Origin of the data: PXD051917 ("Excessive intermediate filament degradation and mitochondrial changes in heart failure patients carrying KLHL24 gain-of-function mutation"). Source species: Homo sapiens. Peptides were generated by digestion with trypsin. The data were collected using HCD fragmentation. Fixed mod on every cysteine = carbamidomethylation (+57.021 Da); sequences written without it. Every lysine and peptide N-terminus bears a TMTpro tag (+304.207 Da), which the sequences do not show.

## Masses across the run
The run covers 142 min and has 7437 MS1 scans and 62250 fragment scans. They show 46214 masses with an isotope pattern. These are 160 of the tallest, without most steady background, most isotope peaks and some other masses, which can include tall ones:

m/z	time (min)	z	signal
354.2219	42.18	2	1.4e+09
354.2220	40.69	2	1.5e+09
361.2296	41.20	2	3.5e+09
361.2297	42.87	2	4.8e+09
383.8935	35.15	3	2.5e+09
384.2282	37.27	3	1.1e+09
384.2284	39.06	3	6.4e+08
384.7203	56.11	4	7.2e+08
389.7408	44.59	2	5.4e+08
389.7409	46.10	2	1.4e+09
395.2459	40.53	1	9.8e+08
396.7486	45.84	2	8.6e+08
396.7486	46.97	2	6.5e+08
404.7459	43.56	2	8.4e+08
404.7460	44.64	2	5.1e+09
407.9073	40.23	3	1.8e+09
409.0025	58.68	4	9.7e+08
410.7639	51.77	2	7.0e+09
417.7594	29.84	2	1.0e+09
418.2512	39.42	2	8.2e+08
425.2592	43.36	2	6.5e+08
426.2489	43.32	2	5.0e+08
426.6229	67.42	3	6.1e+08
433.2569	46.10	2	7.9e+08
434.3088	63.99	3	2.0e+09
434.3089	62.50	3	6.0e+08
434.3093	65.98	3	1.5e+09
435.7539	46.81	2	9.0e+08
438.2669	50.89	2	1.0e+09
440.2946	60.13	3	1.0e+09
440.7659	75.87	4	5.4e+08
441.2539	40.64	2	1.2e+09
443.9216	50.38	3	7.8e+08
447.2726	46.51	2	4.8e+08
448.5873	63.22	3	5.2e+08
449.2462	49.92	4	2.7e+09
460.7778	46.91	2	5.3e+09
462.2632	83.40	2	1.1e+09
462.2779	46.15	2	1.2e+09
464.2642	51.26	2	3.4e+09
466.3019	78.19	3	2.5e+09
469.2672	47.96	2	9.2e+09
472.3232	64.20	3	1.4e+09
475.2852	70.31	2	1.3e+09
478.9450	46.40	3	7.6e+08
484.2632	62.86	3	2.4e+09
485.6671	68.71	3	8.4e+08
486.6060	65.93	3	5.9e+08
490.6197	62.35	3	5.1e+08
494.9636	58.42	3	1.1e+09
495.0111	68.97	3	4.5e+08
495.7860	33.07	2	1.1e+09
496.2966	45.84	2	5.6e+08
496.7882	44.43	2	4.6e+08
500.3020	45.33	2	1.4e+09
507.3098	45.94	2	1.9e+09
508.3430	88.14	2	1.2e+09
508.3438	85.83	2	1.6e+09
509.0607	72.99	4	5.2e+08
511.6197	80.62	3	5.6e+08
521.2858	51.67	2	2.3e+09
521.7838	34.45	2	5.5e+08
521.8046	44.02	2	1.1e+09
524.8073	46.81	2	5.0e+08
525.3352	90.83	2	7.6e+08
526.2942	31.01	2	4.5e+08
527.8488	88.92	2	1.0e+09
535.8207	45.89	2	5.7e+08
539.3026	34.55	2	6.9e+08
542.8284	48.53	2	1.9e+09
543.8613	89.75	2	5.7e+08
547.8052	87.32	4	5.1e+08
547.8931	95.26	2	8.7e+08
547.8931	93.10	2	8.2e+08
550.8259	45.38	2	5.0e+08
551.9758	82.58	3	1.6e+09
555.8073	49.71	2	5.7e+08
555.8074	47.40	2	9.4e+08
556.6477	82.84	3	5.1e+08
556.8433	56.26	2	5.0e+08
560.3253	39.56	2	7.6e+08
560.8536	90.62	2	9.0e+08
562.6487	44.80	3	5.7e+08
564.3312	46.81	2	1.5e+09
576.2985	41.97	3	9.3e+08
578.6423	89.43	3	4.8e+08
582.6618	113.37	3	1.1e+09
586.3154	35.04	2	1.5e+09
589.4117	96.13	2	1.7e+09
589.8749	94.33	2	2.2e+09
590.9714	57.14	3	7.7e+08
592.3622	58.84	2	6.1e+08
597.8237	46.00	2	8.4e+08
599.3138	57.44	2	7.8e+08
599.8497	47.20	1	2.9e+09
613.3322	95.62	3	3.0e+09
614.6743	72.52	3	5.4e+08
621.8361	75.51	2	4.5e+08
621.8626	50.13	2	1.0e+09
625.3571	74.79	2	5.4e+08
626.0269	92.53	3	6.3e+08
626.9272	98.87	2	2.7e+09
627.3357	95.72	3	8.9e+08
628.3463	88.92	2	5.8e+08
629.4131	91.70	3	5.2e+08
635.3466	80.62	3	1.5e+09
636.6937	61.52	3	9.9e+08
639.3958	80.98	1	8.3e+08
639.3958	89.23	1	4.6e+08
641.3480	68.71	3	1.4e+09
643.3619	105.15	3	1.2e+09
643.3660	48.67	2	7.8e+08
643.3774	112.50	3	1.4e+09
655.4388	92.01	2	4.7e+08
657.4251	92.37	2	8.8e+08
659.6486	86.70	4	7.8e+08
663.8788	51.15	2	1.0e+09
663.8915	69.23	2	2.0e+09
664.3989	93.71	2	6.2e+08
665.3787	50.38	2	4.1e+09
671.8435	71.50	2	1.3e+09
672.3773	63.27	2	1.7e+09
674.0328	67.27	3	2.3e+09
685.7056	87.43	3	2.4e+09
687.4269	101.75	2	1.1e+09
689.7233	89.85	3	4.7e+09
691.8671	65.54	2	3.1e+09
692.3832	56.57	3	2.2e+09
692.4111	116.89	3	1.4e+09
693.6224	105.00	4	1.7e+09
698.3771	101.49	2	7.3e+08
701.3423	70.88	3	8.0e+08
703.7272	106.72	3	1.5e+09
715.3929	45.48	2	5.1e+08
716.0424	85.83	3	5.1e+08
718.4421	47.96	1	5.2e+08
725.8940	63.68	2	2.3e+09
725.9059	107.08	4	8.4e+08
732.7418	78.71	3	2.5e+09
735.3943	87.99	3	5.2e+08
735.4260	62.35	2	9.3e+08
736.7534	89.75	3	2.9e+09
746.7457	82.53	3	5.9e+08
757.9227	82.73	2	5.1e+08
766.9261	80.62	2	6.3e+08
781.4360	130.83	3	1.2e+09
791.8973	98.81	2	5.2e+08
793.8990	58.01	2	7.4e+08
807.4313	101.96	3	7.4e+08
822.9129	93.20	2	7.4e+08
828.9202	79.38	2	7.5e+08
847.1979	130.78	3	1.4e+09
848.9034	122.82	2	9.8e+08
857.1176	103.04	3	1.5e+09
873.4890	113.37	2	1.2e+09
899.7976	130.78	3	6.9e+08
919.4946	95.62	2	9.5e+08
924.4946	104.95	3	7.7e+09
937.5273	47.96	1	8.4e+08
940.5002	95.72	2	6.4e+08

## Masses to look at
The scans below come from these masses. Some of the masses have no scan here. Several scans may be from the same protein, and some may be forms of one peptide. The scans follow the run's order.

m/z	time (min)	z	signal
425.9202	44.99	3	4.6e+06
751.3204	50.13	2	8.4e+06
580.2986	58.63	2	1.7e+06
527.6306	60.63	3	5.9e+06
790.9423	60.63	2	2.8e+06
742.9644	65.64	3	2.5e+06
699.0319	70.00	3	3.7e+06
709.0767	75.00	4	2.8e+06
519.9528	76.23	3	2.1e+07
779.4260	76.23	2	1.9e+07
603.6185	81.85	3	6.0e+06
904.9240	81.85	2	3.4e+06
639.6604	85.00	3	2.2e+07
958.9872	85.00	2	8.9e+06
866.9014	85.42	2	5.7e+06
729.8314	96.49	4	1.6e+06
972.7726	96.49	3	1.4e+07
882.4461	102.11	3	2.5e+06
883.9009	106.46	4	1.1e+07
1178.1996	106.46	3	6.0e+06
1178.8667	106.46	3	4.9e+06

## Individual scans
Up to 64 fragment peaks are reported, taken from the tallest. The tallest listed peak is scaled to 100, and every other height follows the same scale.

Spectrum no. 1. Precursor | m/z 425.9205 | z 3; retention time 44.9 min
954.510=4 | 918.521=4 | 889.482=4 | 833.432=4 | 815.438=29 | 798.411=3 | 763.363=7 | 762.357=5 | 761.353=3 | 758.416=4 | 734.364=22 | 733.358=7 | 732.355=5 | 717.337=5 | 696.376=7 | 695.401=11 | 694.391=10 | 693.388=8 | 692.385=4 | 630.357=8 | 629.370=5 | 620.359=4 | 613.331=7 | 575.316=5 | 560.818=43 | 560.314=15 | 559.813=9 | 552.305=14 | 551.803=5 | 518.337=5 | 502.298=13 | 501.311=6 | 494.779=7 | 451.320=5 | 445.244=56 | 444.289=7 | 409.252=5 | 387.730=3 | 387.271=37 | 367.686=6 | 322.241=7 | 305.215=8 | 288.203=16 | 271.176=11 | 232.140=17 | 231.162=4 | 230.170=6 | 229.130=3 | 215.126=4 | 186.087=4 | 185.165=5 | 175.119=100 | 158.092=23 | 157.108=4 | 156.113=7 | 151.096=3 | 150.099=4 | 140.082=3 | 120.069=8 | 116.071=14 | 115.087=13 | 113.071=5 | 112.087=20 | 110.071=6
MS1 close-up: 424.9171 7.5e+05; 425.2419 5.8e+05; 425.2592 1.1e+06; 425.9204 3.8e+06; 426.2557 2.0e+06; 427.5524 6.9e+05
Best match: RGQQDVLR (near certain, 99%)
Labelled peaks: immonium R-17 (112.087), y1-18 (157.108), y1-17 (158.092), y1 (175.119), int(GQ) (186.087), b1(2+) (231.162), y2-17 (271.176), y2 (288.203), whole tag (305.215), y3 (387.271), b4(2+) (387.730), b5(2+) (445.244), b6(2+) (494.779), b2-17 (501.311), y4 (502.298), b2 (518.337), y5-17 (613.331), b3-17 (629.370), y5 (630.357), y6 (758.416), y7-17 (798.411), y7 (815.438), b5 (889.482)

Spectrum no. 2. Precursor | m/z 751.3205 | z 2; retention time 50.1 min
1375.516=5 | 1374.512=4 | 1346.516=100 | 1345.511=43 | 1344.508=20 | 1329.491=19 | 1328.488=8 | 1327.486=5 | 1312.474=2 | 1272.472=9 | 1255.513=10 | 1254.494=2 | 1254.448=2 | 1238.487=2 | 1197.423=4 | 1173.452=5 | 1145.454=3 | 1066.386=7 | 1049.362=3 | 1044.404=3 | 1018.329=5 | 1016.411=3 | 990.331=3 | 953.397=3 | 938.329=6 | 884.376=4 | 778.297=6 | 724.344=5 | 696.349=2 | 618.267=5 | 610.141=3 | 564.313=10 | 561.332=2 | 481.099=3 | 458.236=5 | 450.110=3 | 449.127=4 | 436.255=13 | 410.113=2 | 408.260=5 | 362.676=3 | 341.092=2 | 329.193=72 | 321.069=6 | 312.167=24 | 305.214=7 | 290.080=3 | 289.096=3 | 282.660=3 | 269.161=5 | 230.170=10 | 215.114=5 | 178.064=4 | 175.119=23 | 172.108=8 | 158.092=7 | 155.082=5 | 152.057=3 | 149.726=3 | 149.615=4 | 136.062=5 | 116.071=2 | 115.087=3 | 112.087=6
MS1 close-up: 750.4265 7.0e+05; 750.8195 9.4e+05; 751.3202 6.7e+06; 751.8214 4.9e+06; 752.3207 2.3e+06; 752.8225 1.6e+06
Best match: MQCCCEPGR (near certain, 99%)
Labelled peaks: immonium R-17 (112.087), y1-17 (158.092), y1 (175.119), y2-17 (215.114), whole tag (305.214), y3-17 (312.167), y3 (329.193), a1 (408.260), b1 (436.255), int(QCC) (449.127), int(CCE) (450.110), y4 (458.236), int(CCC) (481.099), b2 (564.313), int(CCCE) (610.141), y5 (618.267), a3 (696.349), b3 (724.344), y6 (778.297), b4 (884.376), y7 (938.329), a5 (1016.411), b5 (1044.404), y8-17 (1049.362), y8 (1066.386), a6 (1145.454), b6 (1173.452)

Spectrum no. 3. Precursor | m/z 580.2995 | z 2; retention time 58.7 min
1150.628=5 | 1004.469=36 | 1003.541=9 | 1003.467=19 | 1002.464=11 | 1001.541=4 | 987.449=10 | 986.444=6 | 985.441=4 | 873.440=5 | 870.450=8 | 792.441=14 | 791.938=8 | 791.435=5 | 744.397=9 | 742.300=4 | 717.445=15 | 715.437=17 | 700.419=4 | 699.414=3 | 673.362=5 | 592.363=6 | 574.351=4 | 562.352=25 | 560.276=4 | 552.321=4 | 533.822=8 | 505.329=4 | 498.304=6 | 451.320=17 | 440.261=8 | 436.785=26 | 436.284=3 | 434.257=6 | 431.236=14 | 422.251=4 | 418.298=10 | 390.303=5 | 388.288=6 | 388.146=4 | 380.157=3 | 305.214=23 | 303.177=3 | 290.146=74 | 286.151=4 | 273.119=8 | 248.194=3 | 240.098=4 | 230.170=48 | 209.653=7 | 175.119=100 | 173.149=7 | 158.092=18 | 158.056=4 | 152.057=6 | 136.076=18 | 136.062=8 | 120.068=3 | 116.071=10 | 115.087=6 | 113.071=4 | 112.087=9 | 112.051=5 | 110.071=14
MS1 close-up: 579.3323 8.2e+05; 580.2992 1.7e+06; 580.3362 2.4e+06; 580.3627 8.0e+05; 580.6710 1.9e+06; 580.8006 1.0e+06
Best match: ISSYDDR (near certain, 99%)
Labelled peaks: immonium R-17 (112.087), immonium Y (136.076), y1-17 (158.092), y1 (175.119), y2-17 (273.119), y2 (290.146), whole tag (305.214), y3-17 (388.146), a1 (390.303), b1 (418.298), b2 (505.329), b3-18 (574.351), b3 (592.363), y6 (742.300), b5 (870.450)
Probable co-eluting peptide: EKEALEQQR (3+), giving y2 (303.177), y3 (431.236), y4 (560.276), y5 (673.362), y6 (744.397), y7 (873.440)

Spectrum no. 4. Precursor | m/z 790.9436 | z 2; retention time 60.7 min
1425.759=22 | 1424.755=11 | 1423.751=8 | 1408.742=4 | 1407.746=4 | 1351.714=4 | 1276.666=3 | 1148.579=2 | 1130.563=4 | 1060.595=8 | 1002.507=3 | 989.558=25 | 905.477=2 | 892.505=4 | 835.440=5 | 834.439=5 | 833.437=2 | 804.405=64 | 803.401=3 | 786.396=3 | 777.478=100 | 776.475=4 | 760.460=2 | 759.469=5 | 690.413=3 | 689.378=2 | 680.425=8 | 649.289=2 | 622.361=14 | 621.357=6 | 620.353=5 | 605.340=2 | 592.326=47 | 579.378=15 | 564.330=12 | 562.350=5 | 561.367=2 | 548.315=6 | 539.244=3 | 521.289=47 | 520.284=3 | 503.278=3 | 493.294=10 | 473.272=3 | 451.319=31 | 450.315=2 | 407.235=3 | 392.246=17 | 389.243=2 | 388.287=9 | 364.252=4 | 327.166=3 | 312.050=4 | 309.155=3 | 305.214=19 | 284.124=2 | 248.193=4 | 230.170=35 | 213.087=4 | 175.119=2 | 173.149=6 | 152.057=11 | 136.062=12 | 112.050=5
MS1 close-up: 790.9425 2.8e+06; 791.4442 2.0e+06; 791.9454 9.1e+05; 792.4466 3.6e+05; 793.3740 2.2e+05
Best match: SEAPDPTQK (near certain, 99%)
Labelled peaks: int(PD) (213.087), int(APD) (284.124), whole tag (305.214), int(PTQ-18) (309.155), int(PTQ) (327.166), a1 (364.252), y4(2+) (389.243), b1 (392.246), y1 (451.319), a2 (493.294), b2-18 (503.278), b2 (521.289), int(PDPTQ) (539.244), y2-18 (561.367), y2-17 (562.350), a3 (564.330), y2 (579.378), b3 (592.326), y3 (680.425), b4 (689.378), y4-18 (759.469), y4 (777.478), b5-18 (786.396), b5 (804.405), y5 (892.505), y6 (989.558), b7 (1002.507), y7 (1060.595), b8 (1130.563)

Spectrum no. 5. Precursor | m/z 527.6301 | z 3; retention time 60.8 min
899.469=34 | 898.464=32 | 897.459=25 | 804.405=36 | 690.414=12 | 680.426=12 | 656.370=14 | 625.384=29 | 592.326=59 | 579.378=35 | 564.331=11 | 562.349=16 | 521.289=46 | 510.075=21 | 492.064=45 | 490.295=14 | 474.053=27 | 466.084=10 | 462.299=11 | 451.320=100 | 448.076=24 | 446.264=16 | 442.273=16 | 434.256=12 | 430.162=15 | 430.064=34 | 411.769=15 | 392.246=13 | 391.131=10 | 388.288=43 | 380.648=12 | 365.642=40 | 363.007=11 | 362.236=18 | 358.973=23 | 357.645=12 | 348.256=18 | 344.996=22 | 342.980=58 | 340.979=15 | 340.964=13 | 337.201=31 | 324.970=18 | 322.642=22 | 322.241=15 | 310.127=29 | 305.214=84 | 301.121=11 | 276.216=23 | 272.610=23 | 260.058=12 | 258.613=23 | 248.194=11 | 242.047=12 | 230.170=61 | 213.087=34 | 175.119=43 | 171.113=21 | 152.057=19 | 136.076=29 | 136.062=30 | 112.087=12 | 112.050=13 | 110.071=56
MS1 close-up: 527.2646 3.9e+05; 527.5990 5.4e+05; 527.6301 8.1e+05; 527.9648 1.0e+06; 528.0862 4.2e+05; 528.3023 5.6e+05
Same neutral mass as scan 4, at another charge and at about the same time. The peaks in common include scan 4's b1, b2, b3, b5, y1, y2 and y3.
Best match: SEAPDPTQK (near certain, 99%)
Labelled peaks: whole tag (305.214), b1 (392.246), y1 (451.320), b2 (521.289), y2-17 (562.349), a3 (564.331), y2 (579.378), b3 (592.326), y3 (680.426), b5 (804.405)

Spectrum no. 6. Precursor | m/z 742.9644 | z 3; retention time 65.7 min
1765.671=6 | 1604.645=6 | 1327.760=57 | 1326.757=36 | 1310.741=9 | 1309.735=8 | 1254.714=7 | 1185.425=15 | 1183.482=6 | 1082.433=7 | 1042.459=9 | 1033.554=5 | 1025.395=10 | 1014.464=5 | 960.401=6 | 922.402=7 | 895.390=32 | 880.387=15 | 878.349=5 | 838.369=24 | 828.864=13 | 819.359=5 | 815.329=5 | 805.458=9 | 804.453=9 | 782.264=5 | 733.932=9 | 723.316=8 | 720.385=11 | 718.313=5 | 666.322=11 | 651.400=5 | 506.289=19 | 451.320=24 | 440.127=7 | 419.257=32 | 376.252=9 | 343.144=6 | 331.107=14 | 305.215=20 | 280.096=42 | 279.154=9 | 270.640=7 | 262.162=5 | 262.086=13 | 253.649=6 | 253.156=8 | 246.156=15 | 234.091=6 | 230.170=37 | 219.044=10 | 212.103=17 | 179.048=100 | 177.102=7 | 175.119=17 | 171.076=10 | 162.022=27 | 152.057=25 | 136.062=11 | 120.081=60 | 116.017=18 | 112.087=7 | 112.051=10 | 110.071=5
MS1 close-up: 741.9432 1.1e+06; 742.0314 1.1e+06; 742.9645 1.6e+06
Best match: NSCGDGFCSRPNMCTC (near certain, 99%)
Labelled peaks: immonium R-17 (112.087), immonium F (120.081), y1 (179.048), int(PN) (212.103), y2-18 (262.086), y2 (280.096), whole tag (305.215), int(PNM) (343.144), b1 (419.257), y3 (440.127), b2 (506.289), b3 (666.322), b10(2+) (723.316), y6 (782.264), b12(2+) (828.864), b5 (838.369), b6 (895.390), a7 (1014.464), y8 (1025.395), b7 (1042.459), y9 (1185.425)

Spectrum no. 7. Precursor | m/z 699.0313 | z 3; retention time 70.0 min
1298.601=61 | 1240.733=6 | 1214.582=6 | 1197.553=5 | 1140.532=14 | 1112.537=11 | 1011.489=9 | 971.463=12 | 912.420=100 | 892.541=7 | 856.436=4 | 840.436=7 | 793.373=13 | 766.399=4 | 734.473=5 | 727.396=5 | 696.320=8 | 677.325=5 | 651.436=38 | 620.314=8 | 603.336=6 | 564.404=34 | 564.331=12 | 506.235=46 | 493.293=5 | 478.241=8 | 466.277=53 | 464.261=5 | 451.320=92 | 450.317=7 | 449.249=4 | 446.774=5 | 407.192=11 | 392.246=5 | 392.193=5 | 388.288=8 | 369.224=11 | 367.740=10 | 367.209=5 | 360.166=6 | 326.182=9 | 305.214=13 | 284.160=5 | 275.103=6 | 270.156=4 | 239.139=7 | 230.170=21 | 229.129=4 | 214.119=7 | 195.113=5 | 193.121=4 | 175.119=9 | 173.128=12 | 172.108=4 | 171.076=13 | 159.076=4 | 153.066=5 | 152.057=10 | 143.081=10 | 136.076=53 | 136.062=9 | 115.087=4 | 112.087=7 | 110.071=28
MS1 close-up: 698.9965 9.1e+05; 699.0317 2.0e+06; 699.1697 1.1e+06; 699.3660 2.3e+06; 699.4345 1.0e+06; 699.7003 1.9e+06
Best match: none found

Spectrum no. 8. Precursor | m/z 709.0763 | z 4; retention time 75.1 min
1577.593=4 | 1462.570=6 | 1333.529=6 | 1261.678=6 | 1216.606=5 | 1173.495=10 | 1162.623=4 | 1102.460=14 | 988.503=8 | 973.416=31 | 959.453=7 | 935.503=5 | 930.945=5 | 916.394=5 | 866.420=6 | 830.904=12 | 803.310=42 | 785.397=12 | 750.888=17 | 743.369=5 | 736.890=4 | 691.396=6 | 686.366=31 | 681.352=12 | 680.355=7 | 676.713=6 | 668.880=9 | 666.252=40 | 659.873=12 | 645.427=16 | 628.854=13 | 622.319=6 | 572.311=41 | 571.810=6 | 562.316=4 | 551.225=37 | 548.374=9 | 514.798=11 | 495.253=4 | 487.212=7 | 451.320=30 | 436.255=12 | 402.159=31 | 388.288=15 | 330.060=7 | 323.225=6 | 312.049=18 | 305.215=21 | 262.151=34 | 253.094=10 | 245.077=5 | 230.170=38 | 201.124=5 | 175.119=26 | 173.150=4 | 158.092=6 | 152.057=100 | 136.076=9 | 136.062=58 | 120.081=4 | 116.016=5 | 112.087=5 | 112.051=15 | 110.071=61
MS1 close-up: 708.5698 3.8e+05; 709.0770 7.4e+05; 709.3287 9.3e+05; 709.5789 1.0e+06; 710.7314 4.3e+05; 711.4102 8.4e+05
Best match: MCKDLDECAEGLHDCESR (near certain, 99%)
Labelled peaks: immonium H (110.071), immonium R-17 (112.087), y1-17 (158.092), y1 (175.119), int(DE) (245.077), int(HD) (253.094), y2 (262.151), whole tag (305.215), y6(2+) (402.159), b1 (436.255), y8(2+) (487.212), b3(2+) (514.798), y4 (551.225), b4(2+) (572.311), b5(2+) (628.854), y5 (666.252), b6(2+) (686.366), b7(2+) (750.888), y6 (803.310), b8(2+) (830.904), b9(2+) (866.420), y7 (916.394), b10(2+) (930.945), b11(2+) (959.453), y8 (973.416), y9 (1102.460), y10 (1173.495), y11 (1333.529), y12 (1462.570), y13 (1577.593)

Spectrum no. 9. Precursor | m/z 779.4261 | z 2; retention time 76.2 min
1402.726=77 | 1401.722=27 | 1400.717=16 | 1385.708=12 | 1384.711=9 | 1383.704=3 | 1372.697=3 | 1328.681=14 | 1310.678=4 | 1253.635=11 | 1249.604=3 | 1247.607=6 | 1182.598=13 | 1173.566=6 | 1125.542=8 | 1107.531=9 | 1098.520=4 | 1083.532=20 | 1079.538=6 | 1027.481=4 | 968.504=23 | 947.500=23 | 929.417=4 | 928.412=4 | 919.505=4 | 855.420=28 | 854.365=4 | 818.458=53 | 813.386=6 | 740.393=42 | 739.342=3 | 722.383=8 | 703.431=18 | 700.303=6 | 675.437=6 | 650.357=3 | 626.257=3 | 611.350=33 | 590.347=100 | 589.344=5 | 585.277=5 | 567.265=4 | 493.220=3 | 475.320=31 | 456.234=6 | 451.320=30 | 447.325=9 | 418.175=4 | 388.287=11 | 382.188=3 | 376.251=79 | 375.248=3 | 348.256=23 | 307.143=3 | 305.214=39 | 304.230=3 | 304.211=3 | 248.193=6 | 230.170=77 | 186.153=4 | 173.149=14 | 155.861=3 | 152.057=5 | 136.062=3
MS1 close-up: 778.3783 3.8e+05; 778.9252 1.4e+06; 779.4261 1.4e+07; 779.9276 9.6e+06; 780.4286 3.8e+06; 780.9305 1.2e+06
Best match: AVDIDECK (near certain, 99%)
Labelled peaks: whole tag (305.214), a1 (348.256), b1 (376.251), a2 (447.325), y1 (451.320), b2 (475.320), b3 (590.347), y2 (611.350), a4 (675.437), b4 (703.431), y3-18 (722.383), y3 (740.393), b5 (818.458), y4 (855.420), a6 (919.505), b6 (947.500), y5 (968.504), a7 (1079.538), y6 (1083.532), b7 (1107.531), y7 (1182.598)

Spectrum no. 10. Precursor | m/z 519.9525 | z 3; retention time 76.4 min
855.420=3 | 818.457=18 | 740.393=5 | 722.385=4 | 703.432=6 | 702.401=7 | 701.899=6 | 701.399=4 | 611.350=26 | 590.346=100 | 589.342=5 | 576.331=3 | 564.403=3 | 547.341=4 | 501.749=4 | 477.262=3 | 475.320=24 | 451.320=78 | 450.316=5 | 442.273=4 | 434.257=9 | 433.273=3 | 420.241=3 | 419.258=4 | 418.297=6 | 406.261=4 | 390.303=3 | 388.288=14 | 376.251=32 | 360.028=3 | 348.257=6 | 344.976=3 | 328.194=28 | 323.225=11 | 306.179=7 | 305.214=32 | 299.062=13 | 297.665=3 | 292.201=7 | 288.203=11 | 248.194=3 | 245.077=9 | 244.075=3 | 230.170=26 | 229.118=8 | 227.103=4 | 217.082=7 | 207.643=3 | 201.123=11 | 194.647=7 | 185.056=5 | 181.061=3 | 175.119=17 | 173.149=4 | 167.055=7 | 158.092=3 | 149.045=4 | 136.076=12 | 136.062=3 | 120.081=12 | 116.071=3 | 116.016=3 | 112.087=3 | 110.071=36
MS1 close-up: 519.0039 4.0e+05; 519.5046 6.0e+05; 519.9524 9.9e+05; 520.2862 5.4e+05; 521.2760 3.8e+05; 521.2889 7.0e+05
Same neutral mass as scan 9, at another charge and at about the same time. The peaks in common include that scan's b2, b3, b4, b5, y1, y2, y3 and y4.
Best match: AVDIDECK (near certain, 99%)
Labelled peaks: int(DI-28) (201.123), int(DE-28) (217.082), int(DI) (229.118), int(DE) (245.077), y2-17(2+) (297.665), whole tag (305.214), y2(2+) (306.179), a1 (348.257), b1 (376.251), y1 (451.320), b2 (475.320), b3 (590.346), y2 (611.350), b4 (703.432), y3-18 (722.385), y3 (740.393), b5 (818.457), y4 (855.420)

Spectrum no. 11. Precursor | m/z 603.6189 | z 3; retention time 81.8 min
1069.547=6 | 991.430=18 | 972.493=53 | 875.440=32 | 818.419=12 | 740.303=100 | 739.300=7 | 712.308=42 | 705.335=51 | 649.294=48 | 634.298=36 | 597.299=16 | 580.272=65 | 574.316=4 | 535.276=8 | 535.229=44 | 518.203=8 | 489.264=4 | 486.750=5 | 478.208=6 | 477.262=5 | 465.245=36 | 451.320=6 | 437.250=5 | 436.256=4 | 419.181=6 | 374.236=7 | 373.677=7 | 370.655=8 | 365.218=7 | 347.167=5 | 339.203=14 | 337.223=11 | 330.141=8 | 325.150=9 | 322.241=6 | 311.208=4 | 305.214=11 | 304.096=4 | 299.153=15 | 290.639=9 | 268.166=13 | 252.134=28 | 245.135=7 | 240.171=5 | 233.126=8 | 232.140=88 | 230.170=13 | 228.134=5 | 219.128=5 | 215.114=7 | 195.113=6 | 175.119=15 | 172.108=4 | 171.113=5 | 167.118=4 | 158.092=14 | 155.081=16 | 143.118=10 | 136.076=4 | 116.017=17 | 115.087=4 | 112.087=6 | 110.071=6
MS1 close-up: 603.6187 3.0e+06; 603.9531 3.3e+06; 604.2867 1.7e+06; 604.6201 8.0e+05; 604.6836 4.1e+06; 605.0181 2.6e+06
Best match: CDCPPGLAVGMDGR (near certain, 99%)
Labelled peaks: immonium R-17 (112.087), int(GL-28) (143.118), int(PG) (155.081), y1-17 (158.092), int(PP-28) (167.118), int(GL) (171.113), y1 (175.119), int(PP) (195.113), y2-17 (215.114), int(AVG) (228.134), y2 (232.140), int(PPG) (252.134), int(PGL) (268.166), int(GMD) (304.096), whole tag (305.214), y3-17 (330.141), int(PGLA) (339.203), y3 (347.167), int(PPGL) (365.218), int(PPGLA) (436.256), a1 (437.250), b1 (465.245), y4 (478.208), y10(2+) (486.750), y5-17 (518.203), y5 (535.229), y11(2+) (535.276), b2 (580.272), y6 (634.298), y7 (705.335), a3 (712.308), b3 (740.303), y8 (818.419), y9 (875.440), y10 (972.493), b6 (991.430), y11 (1069.547)

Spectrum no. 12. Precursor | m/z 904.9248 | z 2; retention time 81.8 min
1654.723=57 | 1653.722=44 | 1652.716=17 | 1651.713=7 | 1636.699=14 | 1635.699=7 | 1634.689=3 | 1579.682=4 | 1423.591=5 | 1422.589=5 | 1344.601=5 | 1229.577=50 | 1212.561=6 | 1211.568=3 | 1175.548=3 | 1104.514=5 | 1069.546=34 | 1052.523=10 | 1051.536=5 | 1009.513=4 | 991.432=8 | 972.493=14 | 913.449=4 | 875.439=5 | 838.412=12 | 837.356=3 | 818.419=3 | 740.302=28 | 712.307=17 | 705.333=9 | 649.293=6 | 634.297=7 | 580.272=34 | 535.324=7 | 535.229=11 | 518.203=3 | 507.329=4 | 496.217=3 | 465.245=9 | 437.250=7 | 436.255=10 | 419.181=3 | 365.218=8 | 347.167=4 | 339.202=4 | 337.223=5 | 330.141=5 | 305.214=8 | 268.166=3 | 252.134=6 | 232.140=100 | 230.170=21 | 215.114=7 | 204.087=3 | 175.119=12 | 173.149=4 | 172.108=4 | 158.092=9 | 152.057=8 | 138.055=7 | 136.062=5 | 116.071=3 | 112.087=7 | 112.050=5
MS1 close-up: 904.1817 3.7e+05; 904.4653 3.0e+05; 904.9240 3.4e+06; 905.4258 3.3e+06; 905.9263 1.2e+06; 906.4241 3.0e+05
Same neutral mass as scan 11, in a different charge state and at about the same time. Shared peaks include scan 11's y3, y5, y6, y7, y8, y9, y10 and y11.
Best match: CDCPPGLAVGMDGR (near certain, 99%)
Labelled peaks: immonium R-17 (112.087), y1-17 (158.092), y1 (175.119), y2-17 (215.114), y2 (232.140), int(PPG) (252.134), int(PGL) (268.166), whole tag (305.214), y3-17 (330.141), int(PGLA) (339.202), y3 (347.167), int(PPGL) (365.218), int(PPGLA) (436.255), a1 (437.250), b1 (465.245), y5-17 (518.203), y5 (535.229), int(PPGLAV) (535.324), b2 (580.272), y6 (634.297), y7 (705.333), a3 (712.307), b3 (740.302), y8 (818.419), b4 (837.356), y9 (875.439), y10 (972.493), b6 (991.432), y11-18 (1051.536), y11-17 (1052.523), y11 (1069.546), b7 (1104.514), b8 (1175.548), y12-18 (1211.568), y12 (1229.577), y13 (1344.601)

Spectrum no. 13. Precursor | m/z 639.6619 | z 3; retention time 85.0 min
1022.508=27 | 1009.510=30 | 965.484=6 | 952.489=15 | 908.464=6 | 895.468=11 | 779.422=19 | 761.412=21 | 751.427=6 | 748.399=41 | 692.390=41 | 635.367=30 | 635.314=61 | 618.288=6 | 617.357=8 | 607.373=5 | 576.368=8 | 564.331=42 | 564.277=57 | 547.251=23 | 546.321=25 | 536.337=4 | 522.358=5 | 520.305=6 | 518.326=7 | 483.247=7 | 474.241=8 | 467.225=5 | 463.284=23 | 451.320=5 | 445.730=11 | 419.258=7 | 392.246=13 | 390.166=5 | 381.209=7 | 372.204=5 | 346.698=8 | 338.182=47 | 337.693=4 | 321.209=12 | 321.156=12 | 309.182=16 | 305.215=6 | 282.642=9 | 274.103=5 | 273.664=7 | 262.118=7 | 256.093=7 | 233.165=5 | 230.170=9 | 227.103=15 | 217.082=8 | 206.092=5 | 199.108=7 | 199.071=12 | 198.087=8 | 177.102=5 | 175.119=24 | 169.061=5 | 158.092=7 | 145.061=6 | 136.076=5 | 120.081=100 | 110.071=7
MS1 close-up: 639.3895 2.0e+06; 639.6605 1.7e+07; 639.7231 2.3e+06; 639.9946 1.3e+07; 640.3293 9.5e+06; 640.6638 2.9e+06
Best match: SATAGSEGGFLAPEYR (near certain, 99%)
Labelled peaks: immonium F (120.081), immonium Y (136.076), int(GS) (145.061), y1-17 (158.092), y1 (175.119), int(SE-18) (199.071), int(PE-28) (199.108), int(SE) (217.082), int(PE) (227.103), int(GSE-18) (256.093), int(GGF) (262.118), int(GSE) (274.103), y4(2+) (282.642), whole tag (305.215), y2-17 (321.156), y2 (338.182), int(PEY) (390.166), b1 (392.246), b2 (463.284), y3 (467.225), a3 (536.337), b3-18 (546.321), y4-17 (547.251), y4 (564.277), b3 (564.331), a4 (607.373), b4-18 (617.357), y5-17 (618.288), y5 (635.314), b4 (635.367), b5 (692.390), y6 (748.399), a6 (751.427), b6-18 (761.412), b6 (779.422), y7 (895.468), b7 (908.464), y8 (952.489), b8 (965.484), y9 (1009.510), b9 (1022.508)

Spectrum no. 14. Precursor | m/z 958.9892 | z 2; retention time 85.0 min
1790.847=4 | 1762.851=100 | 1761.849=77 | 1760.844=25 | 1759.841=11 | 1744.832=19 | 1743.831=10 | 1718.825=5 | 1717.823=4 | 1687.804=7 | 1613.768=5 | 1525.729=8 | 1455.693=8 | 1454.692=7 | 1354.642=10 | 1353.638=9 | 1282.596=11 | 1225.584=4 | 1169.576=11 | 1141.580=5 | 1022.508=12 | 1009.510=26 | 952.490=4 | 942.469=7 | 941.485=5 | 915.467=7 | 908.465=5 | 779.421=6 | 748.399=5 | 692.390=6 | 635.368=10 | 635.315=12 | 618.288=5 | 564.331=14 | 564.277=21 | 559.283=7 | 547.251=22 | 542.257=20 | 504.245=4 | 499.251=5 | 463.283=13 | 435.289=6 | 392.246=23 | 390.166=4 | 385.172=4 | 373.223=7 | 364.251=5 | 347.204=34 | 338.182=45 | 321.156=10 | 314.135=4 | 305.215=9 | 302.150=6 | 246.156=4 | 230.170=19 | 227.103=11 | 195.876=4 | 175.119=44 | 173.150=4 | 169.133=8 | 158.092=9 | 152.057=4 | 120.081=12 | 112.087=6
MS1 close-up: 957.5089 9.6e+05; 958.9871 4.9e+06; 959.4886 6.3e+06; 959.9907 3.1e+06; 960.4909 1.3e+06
Same neutral mass as scan 13, at another charge and at about the same time. Recurring here: scan 13's b9, y1, y2, y4, y5, y6, y8 and y9.
Best match: SATAGSEGGFLAPEYR (near certain, 99%)
Labelled peaks: immonium R-17 (112.087), immonium F (120.081), y1-17 (158.092), y1 (175.119), int(PE) (227.103), whole tag (305.215), y2-17 (321.156), y2 (338.182), a1 (364.251), int(PEY) (390.166), b1 (392.246), a2 (435.289), b2 (463.283), y4-17 (547.251), y4 (564.277), b3 (564.331), y5-17 (618.288), y5 (635.315), b4 (635.368), b5 (692.390), y6 (748.399), b6 (779.421), b7 (908.465), y8 (952.490), y9 (1009.510), b9 (1022.508), a10 (1141.580), b10 (1169.576), y11 (1225.584), y12 (1282.596), y13 (1353.638), y13+i (1354.642), y14 (1454.692), y14+i (1455.693), y15 (1525.729)

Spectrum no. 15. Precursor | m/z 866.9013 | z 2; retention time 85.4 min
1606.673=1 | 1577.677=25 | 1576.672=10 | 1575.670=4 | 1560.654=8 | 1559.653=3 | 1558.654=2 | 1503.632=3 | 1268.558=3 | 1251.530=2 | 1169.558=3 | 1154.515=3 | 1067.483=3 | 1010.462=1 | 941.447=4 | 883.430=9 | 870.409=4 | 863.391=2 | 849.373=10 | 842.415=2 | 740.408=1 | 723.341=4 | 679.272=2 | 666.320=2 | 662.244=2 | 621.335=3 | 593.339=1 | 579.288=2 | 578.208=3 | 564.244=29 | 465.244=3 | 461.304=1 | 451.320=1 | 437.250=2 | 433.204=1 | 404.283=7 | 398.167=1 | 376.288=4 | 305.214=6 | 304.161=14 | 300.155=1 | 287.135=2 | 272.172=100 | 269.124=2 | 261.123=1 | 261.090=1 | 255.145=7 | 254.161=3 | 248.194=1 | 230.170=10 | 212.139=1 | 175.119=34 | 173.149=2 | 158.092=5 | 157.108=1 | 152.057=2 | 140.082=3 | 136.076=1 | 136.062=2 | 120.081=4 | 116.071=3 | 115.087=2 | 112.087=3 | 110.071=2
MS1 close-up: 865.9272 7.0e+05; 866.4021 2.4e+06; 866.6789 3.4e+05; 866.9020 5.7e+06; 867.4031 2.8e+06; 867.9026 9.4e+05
Best match: CNSGFALDMEER (near certain, 99%)
Labelled peaks: immonium R-17 (112.087), immonium F (120.081), y1-18 (157.108), y1-17 (158.092), y1 (175.119), y2-17 (287.135), int(ALD) (300.155), y2 (304.161), whole tag (305.214), y3 (433.204), a1 (437.250), b1 (465.244), y4 (564.244), b2 (579.288), y5-17 (662.244), b3 (666.320), y5 (679.272), b4 (723.341), a5 (842.415), y7 (863.391), b5 (870.409), b6 (941.447), y8 (1010.462), y9 (1067.483), y10 (1154.515), b8 (1169.558), y11-17 (1251.530), y11 (1268.558)

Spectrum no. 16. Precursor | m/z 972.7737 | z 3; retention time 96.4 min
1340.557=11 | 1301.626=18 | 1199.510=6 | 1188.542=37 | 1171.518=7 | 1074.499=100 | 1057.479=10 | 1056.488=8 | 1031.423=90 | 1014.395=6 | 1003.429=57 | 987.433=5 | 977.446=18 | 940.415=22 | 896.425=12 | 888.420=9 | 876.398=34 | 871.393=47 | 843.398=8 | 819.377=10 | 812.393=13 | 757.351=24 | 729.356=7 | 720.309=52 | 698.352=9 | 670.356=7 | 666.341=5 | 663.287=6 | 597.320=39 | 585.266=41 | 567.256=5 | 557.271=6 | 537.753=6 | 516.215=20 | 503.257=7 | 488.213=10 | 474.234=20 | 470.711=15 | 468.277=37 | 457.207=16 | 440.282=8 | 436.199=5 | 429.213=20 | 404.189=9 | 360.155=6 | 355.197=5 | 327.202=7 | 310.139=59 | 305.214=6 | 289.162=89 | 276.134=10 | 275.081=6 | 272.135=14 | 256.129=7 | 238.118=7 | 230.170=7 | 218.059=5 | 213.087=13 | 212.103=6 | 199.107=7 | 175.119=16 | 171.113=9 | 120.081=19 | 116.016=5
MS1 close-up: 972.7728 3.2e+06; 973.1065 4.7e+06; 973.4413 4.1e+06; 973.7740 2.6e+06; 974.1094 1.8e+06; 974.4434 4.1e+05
Best match: YECNCPPDFQLNPTGVGCVDNR (near certain, 99%)
Labelled peaks: immonium F (120.081), int(PT-28) (171.113), y1 (175.119), int(PT) (199.107), int(NP) (212.103), int(PD) (213.087), int(GC) (218.059), int(PTG-18) (238.118), int(PTG) (256.129), y2-17 (272.135), int(CN) (275.081), int(FQ) (276.134), y2 (289.162), whole tag (305.214), int(PPD) (310.139), int(PTGV) (355.197), int(PDF) (360.155), y3 (404.189), a1 (440.282), int(PPDF) (457.207), b1 (468.277), int(PDFQ) (488.213), y4 (503.257), y10(2+) (537.753), int(PPDFQ) (585.266), b2 (597.320), y5 (663.287), int(PPDFQL) (698.352), y6 (720.309), a3 (729.356), b3 (757.351), y7 (819.377), a4 (843.398), b4 (871.393), y8 (876.398), y9 (977.446), a5 (1003.429), b5-17 (1014.395), b5 (1031.423), y10-18 (1056.488), y10-17 (1057.479), y10 (1074.499), y11-17 (1171.518), y11 (1188.542), y12 (1301.626), b8 (1340.557)

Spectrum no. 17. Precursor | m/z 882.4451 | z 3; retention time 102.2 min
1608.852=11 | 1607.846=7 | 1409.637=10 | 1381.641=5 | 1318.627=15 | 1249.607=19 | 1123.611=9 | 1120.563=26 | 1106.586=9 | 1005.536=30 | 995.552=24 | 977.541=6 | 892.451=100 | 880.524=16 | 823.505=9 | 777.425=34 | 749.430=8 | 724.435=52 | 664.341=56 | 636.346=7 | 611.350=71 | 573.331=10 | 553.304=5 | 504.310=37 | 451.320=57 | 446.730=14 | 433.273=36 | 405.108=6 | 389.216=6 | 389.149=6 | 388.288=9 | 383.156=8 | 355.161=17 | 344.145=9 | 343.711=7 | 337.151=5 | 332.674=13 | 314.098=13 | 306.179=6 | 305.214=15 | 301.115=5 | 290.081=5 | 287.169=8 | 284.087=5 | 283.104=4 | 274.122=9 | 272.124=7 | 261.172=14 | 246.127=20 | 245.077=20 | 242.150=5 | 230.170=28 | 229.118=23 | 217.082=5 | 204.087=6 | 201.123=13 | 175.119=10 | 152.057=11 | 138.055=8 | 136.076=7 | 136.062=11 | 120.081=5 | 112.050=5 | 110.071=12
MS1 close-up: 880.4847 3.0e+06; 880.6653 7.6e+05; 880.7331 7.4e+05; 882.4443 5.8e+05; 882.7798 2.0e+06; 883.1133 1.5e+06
Best match: QACIDIDECIQN[Deamidated]GVLCK (very likely, 90%)
Labelled peaks: int(ID-28) (201.123), int(DE-28) (217.082), int(ID) (229.118), int(IQ) (242.150), int(DE) (245.077), int(CI-28) (246.127), int(N[Deamidated]GV) (272.124), int(CI) (274.122), int(EC) (290.081), int(QN[Deamidated]G) (301.115), whole tag (305.214), y2(2+) (306.179), int(DID) (344.145), int(CID) (389.149), int(DEC) (405.108), b1 (433.273), y1 (451.320), b2 (504.310), y2 (611.350), a3 (636.346), b3 (664.341), y3 (724.435), a4 (749.430), b4 (777.425), y4 (823.505), y5 (880.524), b5 (892.451), a6 (977.541), y6 (995.552), b6 (1005.536), y7-17 (1106.586), b7 (1120.563), y7 (1123.611), b8 (1249.607), a9 (1381.641), b9 (1409.637)

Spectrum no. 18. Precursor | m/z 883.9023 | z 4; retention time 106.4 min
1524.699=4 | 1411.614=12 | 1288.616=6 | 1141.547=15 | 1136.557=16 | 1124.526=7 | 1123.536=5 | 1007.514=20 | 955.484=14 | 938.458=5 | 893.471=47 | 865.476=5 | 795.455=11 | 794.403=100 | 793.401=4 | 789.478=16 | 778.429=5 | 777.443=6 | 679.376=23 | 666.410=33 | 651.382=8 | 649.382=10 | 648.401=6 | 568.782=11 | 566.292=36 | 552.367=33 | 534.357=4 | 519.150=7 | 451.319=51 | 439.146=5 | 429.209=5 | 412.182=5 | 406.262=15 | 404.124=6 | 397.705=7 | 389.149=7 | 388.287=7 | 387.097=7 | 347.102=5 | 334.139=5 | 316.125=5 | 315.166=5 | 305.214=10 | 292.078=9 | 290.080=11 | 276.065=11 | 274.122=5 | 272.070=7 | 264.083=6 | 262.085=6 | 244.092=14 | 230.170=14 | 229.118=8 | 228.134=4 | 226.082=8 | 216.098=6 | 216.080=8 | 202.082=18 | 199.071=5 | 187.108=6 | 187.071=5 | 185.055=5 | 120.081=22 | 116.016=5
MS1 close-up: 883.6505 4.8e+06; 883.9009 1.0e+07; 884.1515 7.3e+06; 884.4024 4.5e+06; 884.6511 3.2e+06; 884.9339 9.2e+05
Best match: TCIDVNECDLNSNICMFGECENTK selected as M+1 (near certain, 98%)
Labelled peaks: immonium F (120.081), int(GE) (187.071), int(NS) (202.082), int(NT) (216.098), int(NE-18) (226.082), int(LN) (228.134), int(ID) (229.118), int(NE) (244.092), int(EC-28) (262.085), int(CM-28) (264.083), int(EC-18) (272.070), int(CI) (274.122), int(CD) (276.065), int(EC) (290.080), int(CM) (292.078), whole tag (305.214), int(LNS) (315.166), int(NSN) (316.125), int(FGE) (334.139), int(GEC) (347.102), int(CID) (389.149), int(NEC) (404.124), b1 (406.262), int(LNSN) (429.209), int(CMF) (439.146), y1 (451.319), int(NECD) (519.150), y2-18 (534.357), y2 (552.367), b2 (566.292), y3-18 (648.401), y3-17 (649.382), a3 (651.382), y3 (666.410), b3 (679.376), y4-18 (777.443), y4-17 (778.429), b4 (794.403), y4 (795.455), a5 (865.476), b5 (893.471), y5-17 (938.458), y5 (955.484), b6 (1007.514), y7-18 (1123.536), y7-17 (1124.526), b7 (1136.557), y7 (1141.547), y8 (1288.616), b9 (1411.614), b10 (1524.699)

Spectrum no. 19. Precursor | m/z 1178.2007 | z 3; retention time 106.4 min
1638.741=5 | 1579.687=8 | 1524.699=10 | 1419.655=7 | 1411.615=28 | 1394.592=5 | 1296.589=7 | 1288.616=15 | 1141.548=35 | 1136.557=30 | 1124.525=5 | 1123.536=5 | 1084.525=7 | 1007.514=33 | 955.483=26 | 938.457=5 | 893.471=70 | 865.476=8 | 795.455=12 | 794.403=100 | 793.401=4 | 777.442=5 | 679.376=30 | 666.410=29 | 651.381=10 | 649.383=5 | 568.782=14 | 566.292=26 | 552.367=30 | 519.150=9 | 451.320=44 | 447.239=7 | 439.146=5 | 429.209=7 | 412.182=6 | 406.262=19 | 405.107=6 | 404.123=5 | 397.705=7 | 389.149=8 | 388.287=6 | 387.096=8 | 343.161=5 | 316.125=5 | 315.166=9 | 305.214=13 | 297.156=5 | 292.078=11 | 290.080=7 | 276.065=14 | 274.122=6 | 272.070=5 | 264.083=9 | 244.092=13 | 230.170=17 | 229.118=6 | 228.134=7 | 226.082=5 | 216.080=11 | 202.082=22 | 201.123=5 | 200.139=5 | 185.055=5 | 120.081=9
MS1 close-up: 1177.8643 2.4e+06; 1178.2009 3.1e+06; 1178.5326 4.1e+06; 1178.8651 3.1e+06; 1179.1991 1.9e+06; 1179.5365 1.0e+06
Best match: TCIDVNECDLNSNICMFGECENTK selected as M+1 (near certain, 99%)
Labelled peaks: immonium F (120.081), int(LN-28) (200.139), int(ID-28) (201.123), int(NS) (202.082), int(NE-18) (226.082), int(LN) (228.134), int(ID) (229.118), int(NE) (244.092), int(CM-28) (264.083), int(EC-18) (272.070), int(CI) (274.122), int(CD) (276.065), int(EC) (290.080), int(CM) (292.078), int(LNS-18) (297.156), whole tag (305.214), int(LNS) (315.166), int(NSN) (316.125), int(VNE) (343.161), int(ECD-18) (387.096), int(CID) (389.149), int(NEC) (404.123), int(ECD) (405.107), b1 (406.262), int(LNSN) (429.209), int(CMF) (439.146), y1 (451.320), int(NECD) (519.150), y2 (552.367), b2 (566.292), y3-17 (649.383), a3 (651.381), y3 (666.410), b3 (679.376), y4-18 (777.442), b4 (794.403), y4 (795.455), a5 (865.476), b5 (893.471), y5-17 (938.457), y5 (955.483), b6 (1007.514), y6 (1084.525), y7-18 (1123.536), y7-17 (1124.525), b7 (1136.557), y7 (1141.548), y8 (1288.616), b8 (1296.589), b9-17 (1394.592), b9 (1411.615), y9 (1419.655), b10 (1524.699), y10 (1579.687), b11 (1638.741)

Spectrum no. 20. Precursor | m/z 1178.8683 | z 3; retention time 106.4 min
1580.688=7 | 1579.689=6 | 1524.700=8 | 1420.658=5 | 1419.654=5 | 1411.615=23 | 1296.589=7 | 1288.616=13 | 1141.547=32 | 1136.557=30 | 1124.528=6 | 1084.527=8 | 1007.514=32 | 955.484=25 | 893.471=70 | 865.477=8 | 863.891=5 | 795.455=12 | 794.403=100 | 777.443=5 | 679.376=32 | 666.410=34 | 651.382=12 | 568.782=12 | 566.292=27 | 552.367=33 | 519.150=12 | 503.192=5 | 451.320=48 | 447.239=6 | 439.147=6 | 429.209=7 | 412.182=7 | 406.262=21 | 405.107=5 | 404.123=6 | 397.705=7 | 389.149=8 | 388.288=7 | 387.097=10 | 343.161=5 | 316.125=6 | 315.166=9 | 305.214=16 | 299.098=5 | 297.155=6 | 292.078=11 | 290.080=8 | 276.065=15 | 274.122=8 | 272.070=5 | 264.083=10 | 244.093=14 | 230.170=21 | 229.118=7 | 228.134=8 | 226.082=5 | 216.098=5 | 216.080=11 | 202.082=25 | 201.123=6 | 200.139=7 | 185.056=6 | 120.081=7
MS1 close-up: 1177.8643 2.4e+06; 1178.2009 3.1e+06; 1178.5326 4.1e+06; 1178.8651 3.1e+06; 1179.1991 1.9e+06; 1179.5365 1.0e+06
Best match: TCIDVNECDLNSNICMFGECENTK selected as M+3 (near certain, 98%)
Labelled peaks: immonium F (120.081), int(LN-28) (200.139), int(ID-28) (201.123), int(NS) (202.082), int(NT) (216.098), int(NE-18) (226.082), int(LN) (228.134), int(ID) (229.118), int(NE) (244.093), int(CM-28) (264.083), int(EC-18) (272.070), int(CI) (274.122), int(CD) (276.065), int(EC) (290.080), int(CM) (292.078), int(LNS-18) (297.155), whole tag (305.214), int(LNS) (315.166), int(NSN) (316.125), int(VNE) (343.161), int(ECD-18) (387.097), int(CID) (389.149), int(NEC) (404.123), int(ECD) (405.107), b1 (406.262), int(LNSN) (429.209), int(CMF) (439.147), y1 (451.320), int(VNEC) (503.192), int(NECD) (519.150), y2 (552.367), b2 (566.292), a3 (651.382), y3 (666.410), b3 (679.376), y4-18 (777.443), b4 (794.403), y4 (795.455), a5 (865.477), b5 (893.471), y5 (955.484), b6 (1007.514), y6 (1084.527), y7-17 (1124.528), b7 (1136.557), y7 (1141.547), y8 (1288.616), b8 (1296.589), b9 (1411.615), y9 (1419.654), y9+i (1420.658), b10 (1524.700), y10 (1579.689), y10+i (1580.688)

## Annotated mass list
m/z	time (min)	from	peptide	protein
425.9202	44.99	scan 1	RGQQDVLR	FBN2
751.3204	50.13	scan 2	MQCCCEPGR	FBN2
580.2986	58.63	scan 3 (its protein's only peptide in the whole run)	ISSYDDR	KHNYN (rests on one peptide)
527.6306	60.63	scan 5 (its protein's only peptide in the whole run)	SEAPDPTQK	MAP4K4 (or a close relative) (rests on one peptide)
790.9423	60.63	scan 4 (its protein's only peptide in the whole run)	SEAPDPTQK	MAP4K4 (or a close relative) (rests on one peptide)
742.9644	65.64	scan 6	NSCGDGFCSRPNMCTC	FBN2
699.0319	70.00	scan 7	unlabelled	-
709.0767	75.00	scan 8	MCKDLDECAEGLHDCESR	FBN2
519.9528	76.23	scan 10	AVDIDECK	FBN2
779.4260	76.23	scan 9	AVDIDECK	FBN2
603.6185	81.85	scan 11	CDCPPGLAVGMDGR	FBN2
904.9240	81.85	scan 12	CDCPPGLAVGMDGR	FBN2
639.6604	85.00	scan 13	SATAGSEGGFLAPEYR	FBN2
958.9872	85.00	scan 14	SATAGSEGGFLAPEYR	FBN2
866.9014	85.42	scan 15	CNSGFALDMEER	FBN2
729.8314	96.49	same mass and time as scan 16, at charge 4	YECNCPPDFQLNPTGVGCVDNR	FBN2
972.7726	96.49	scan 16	YECNCPPDFQLNPTGVGCVDNR	FBN2
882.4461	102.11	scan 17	QACIDIDECIQN[Deamidated]GVLCK	FBN2
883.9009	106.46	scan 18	TCIDVNECDLNSNICMFGECENTK selected as M+1	FBN2
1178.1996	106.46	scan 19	TCIDVNECDLNSNICMFGECENTK selected as M+1	FBN2
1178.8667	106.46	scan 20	TCIDVNECDLNSNICMFGECENTK selected as M+3	FBN2

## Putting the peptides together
- Scans 1, 2, 6, 8, 9, 10, 11, 12, 13, 14, 15, 16, 17, 18, 19 and 20: 11 peptides of Fibrillin-2 (FBN2, P35556). These scans cover residues 49-64, 77-84, 117-132, 386-394, 571-587, 682-695, 1100-1111, 1322-1345, 1554-1575, 1806-1813 and 2291-2308 of its 2912 residues.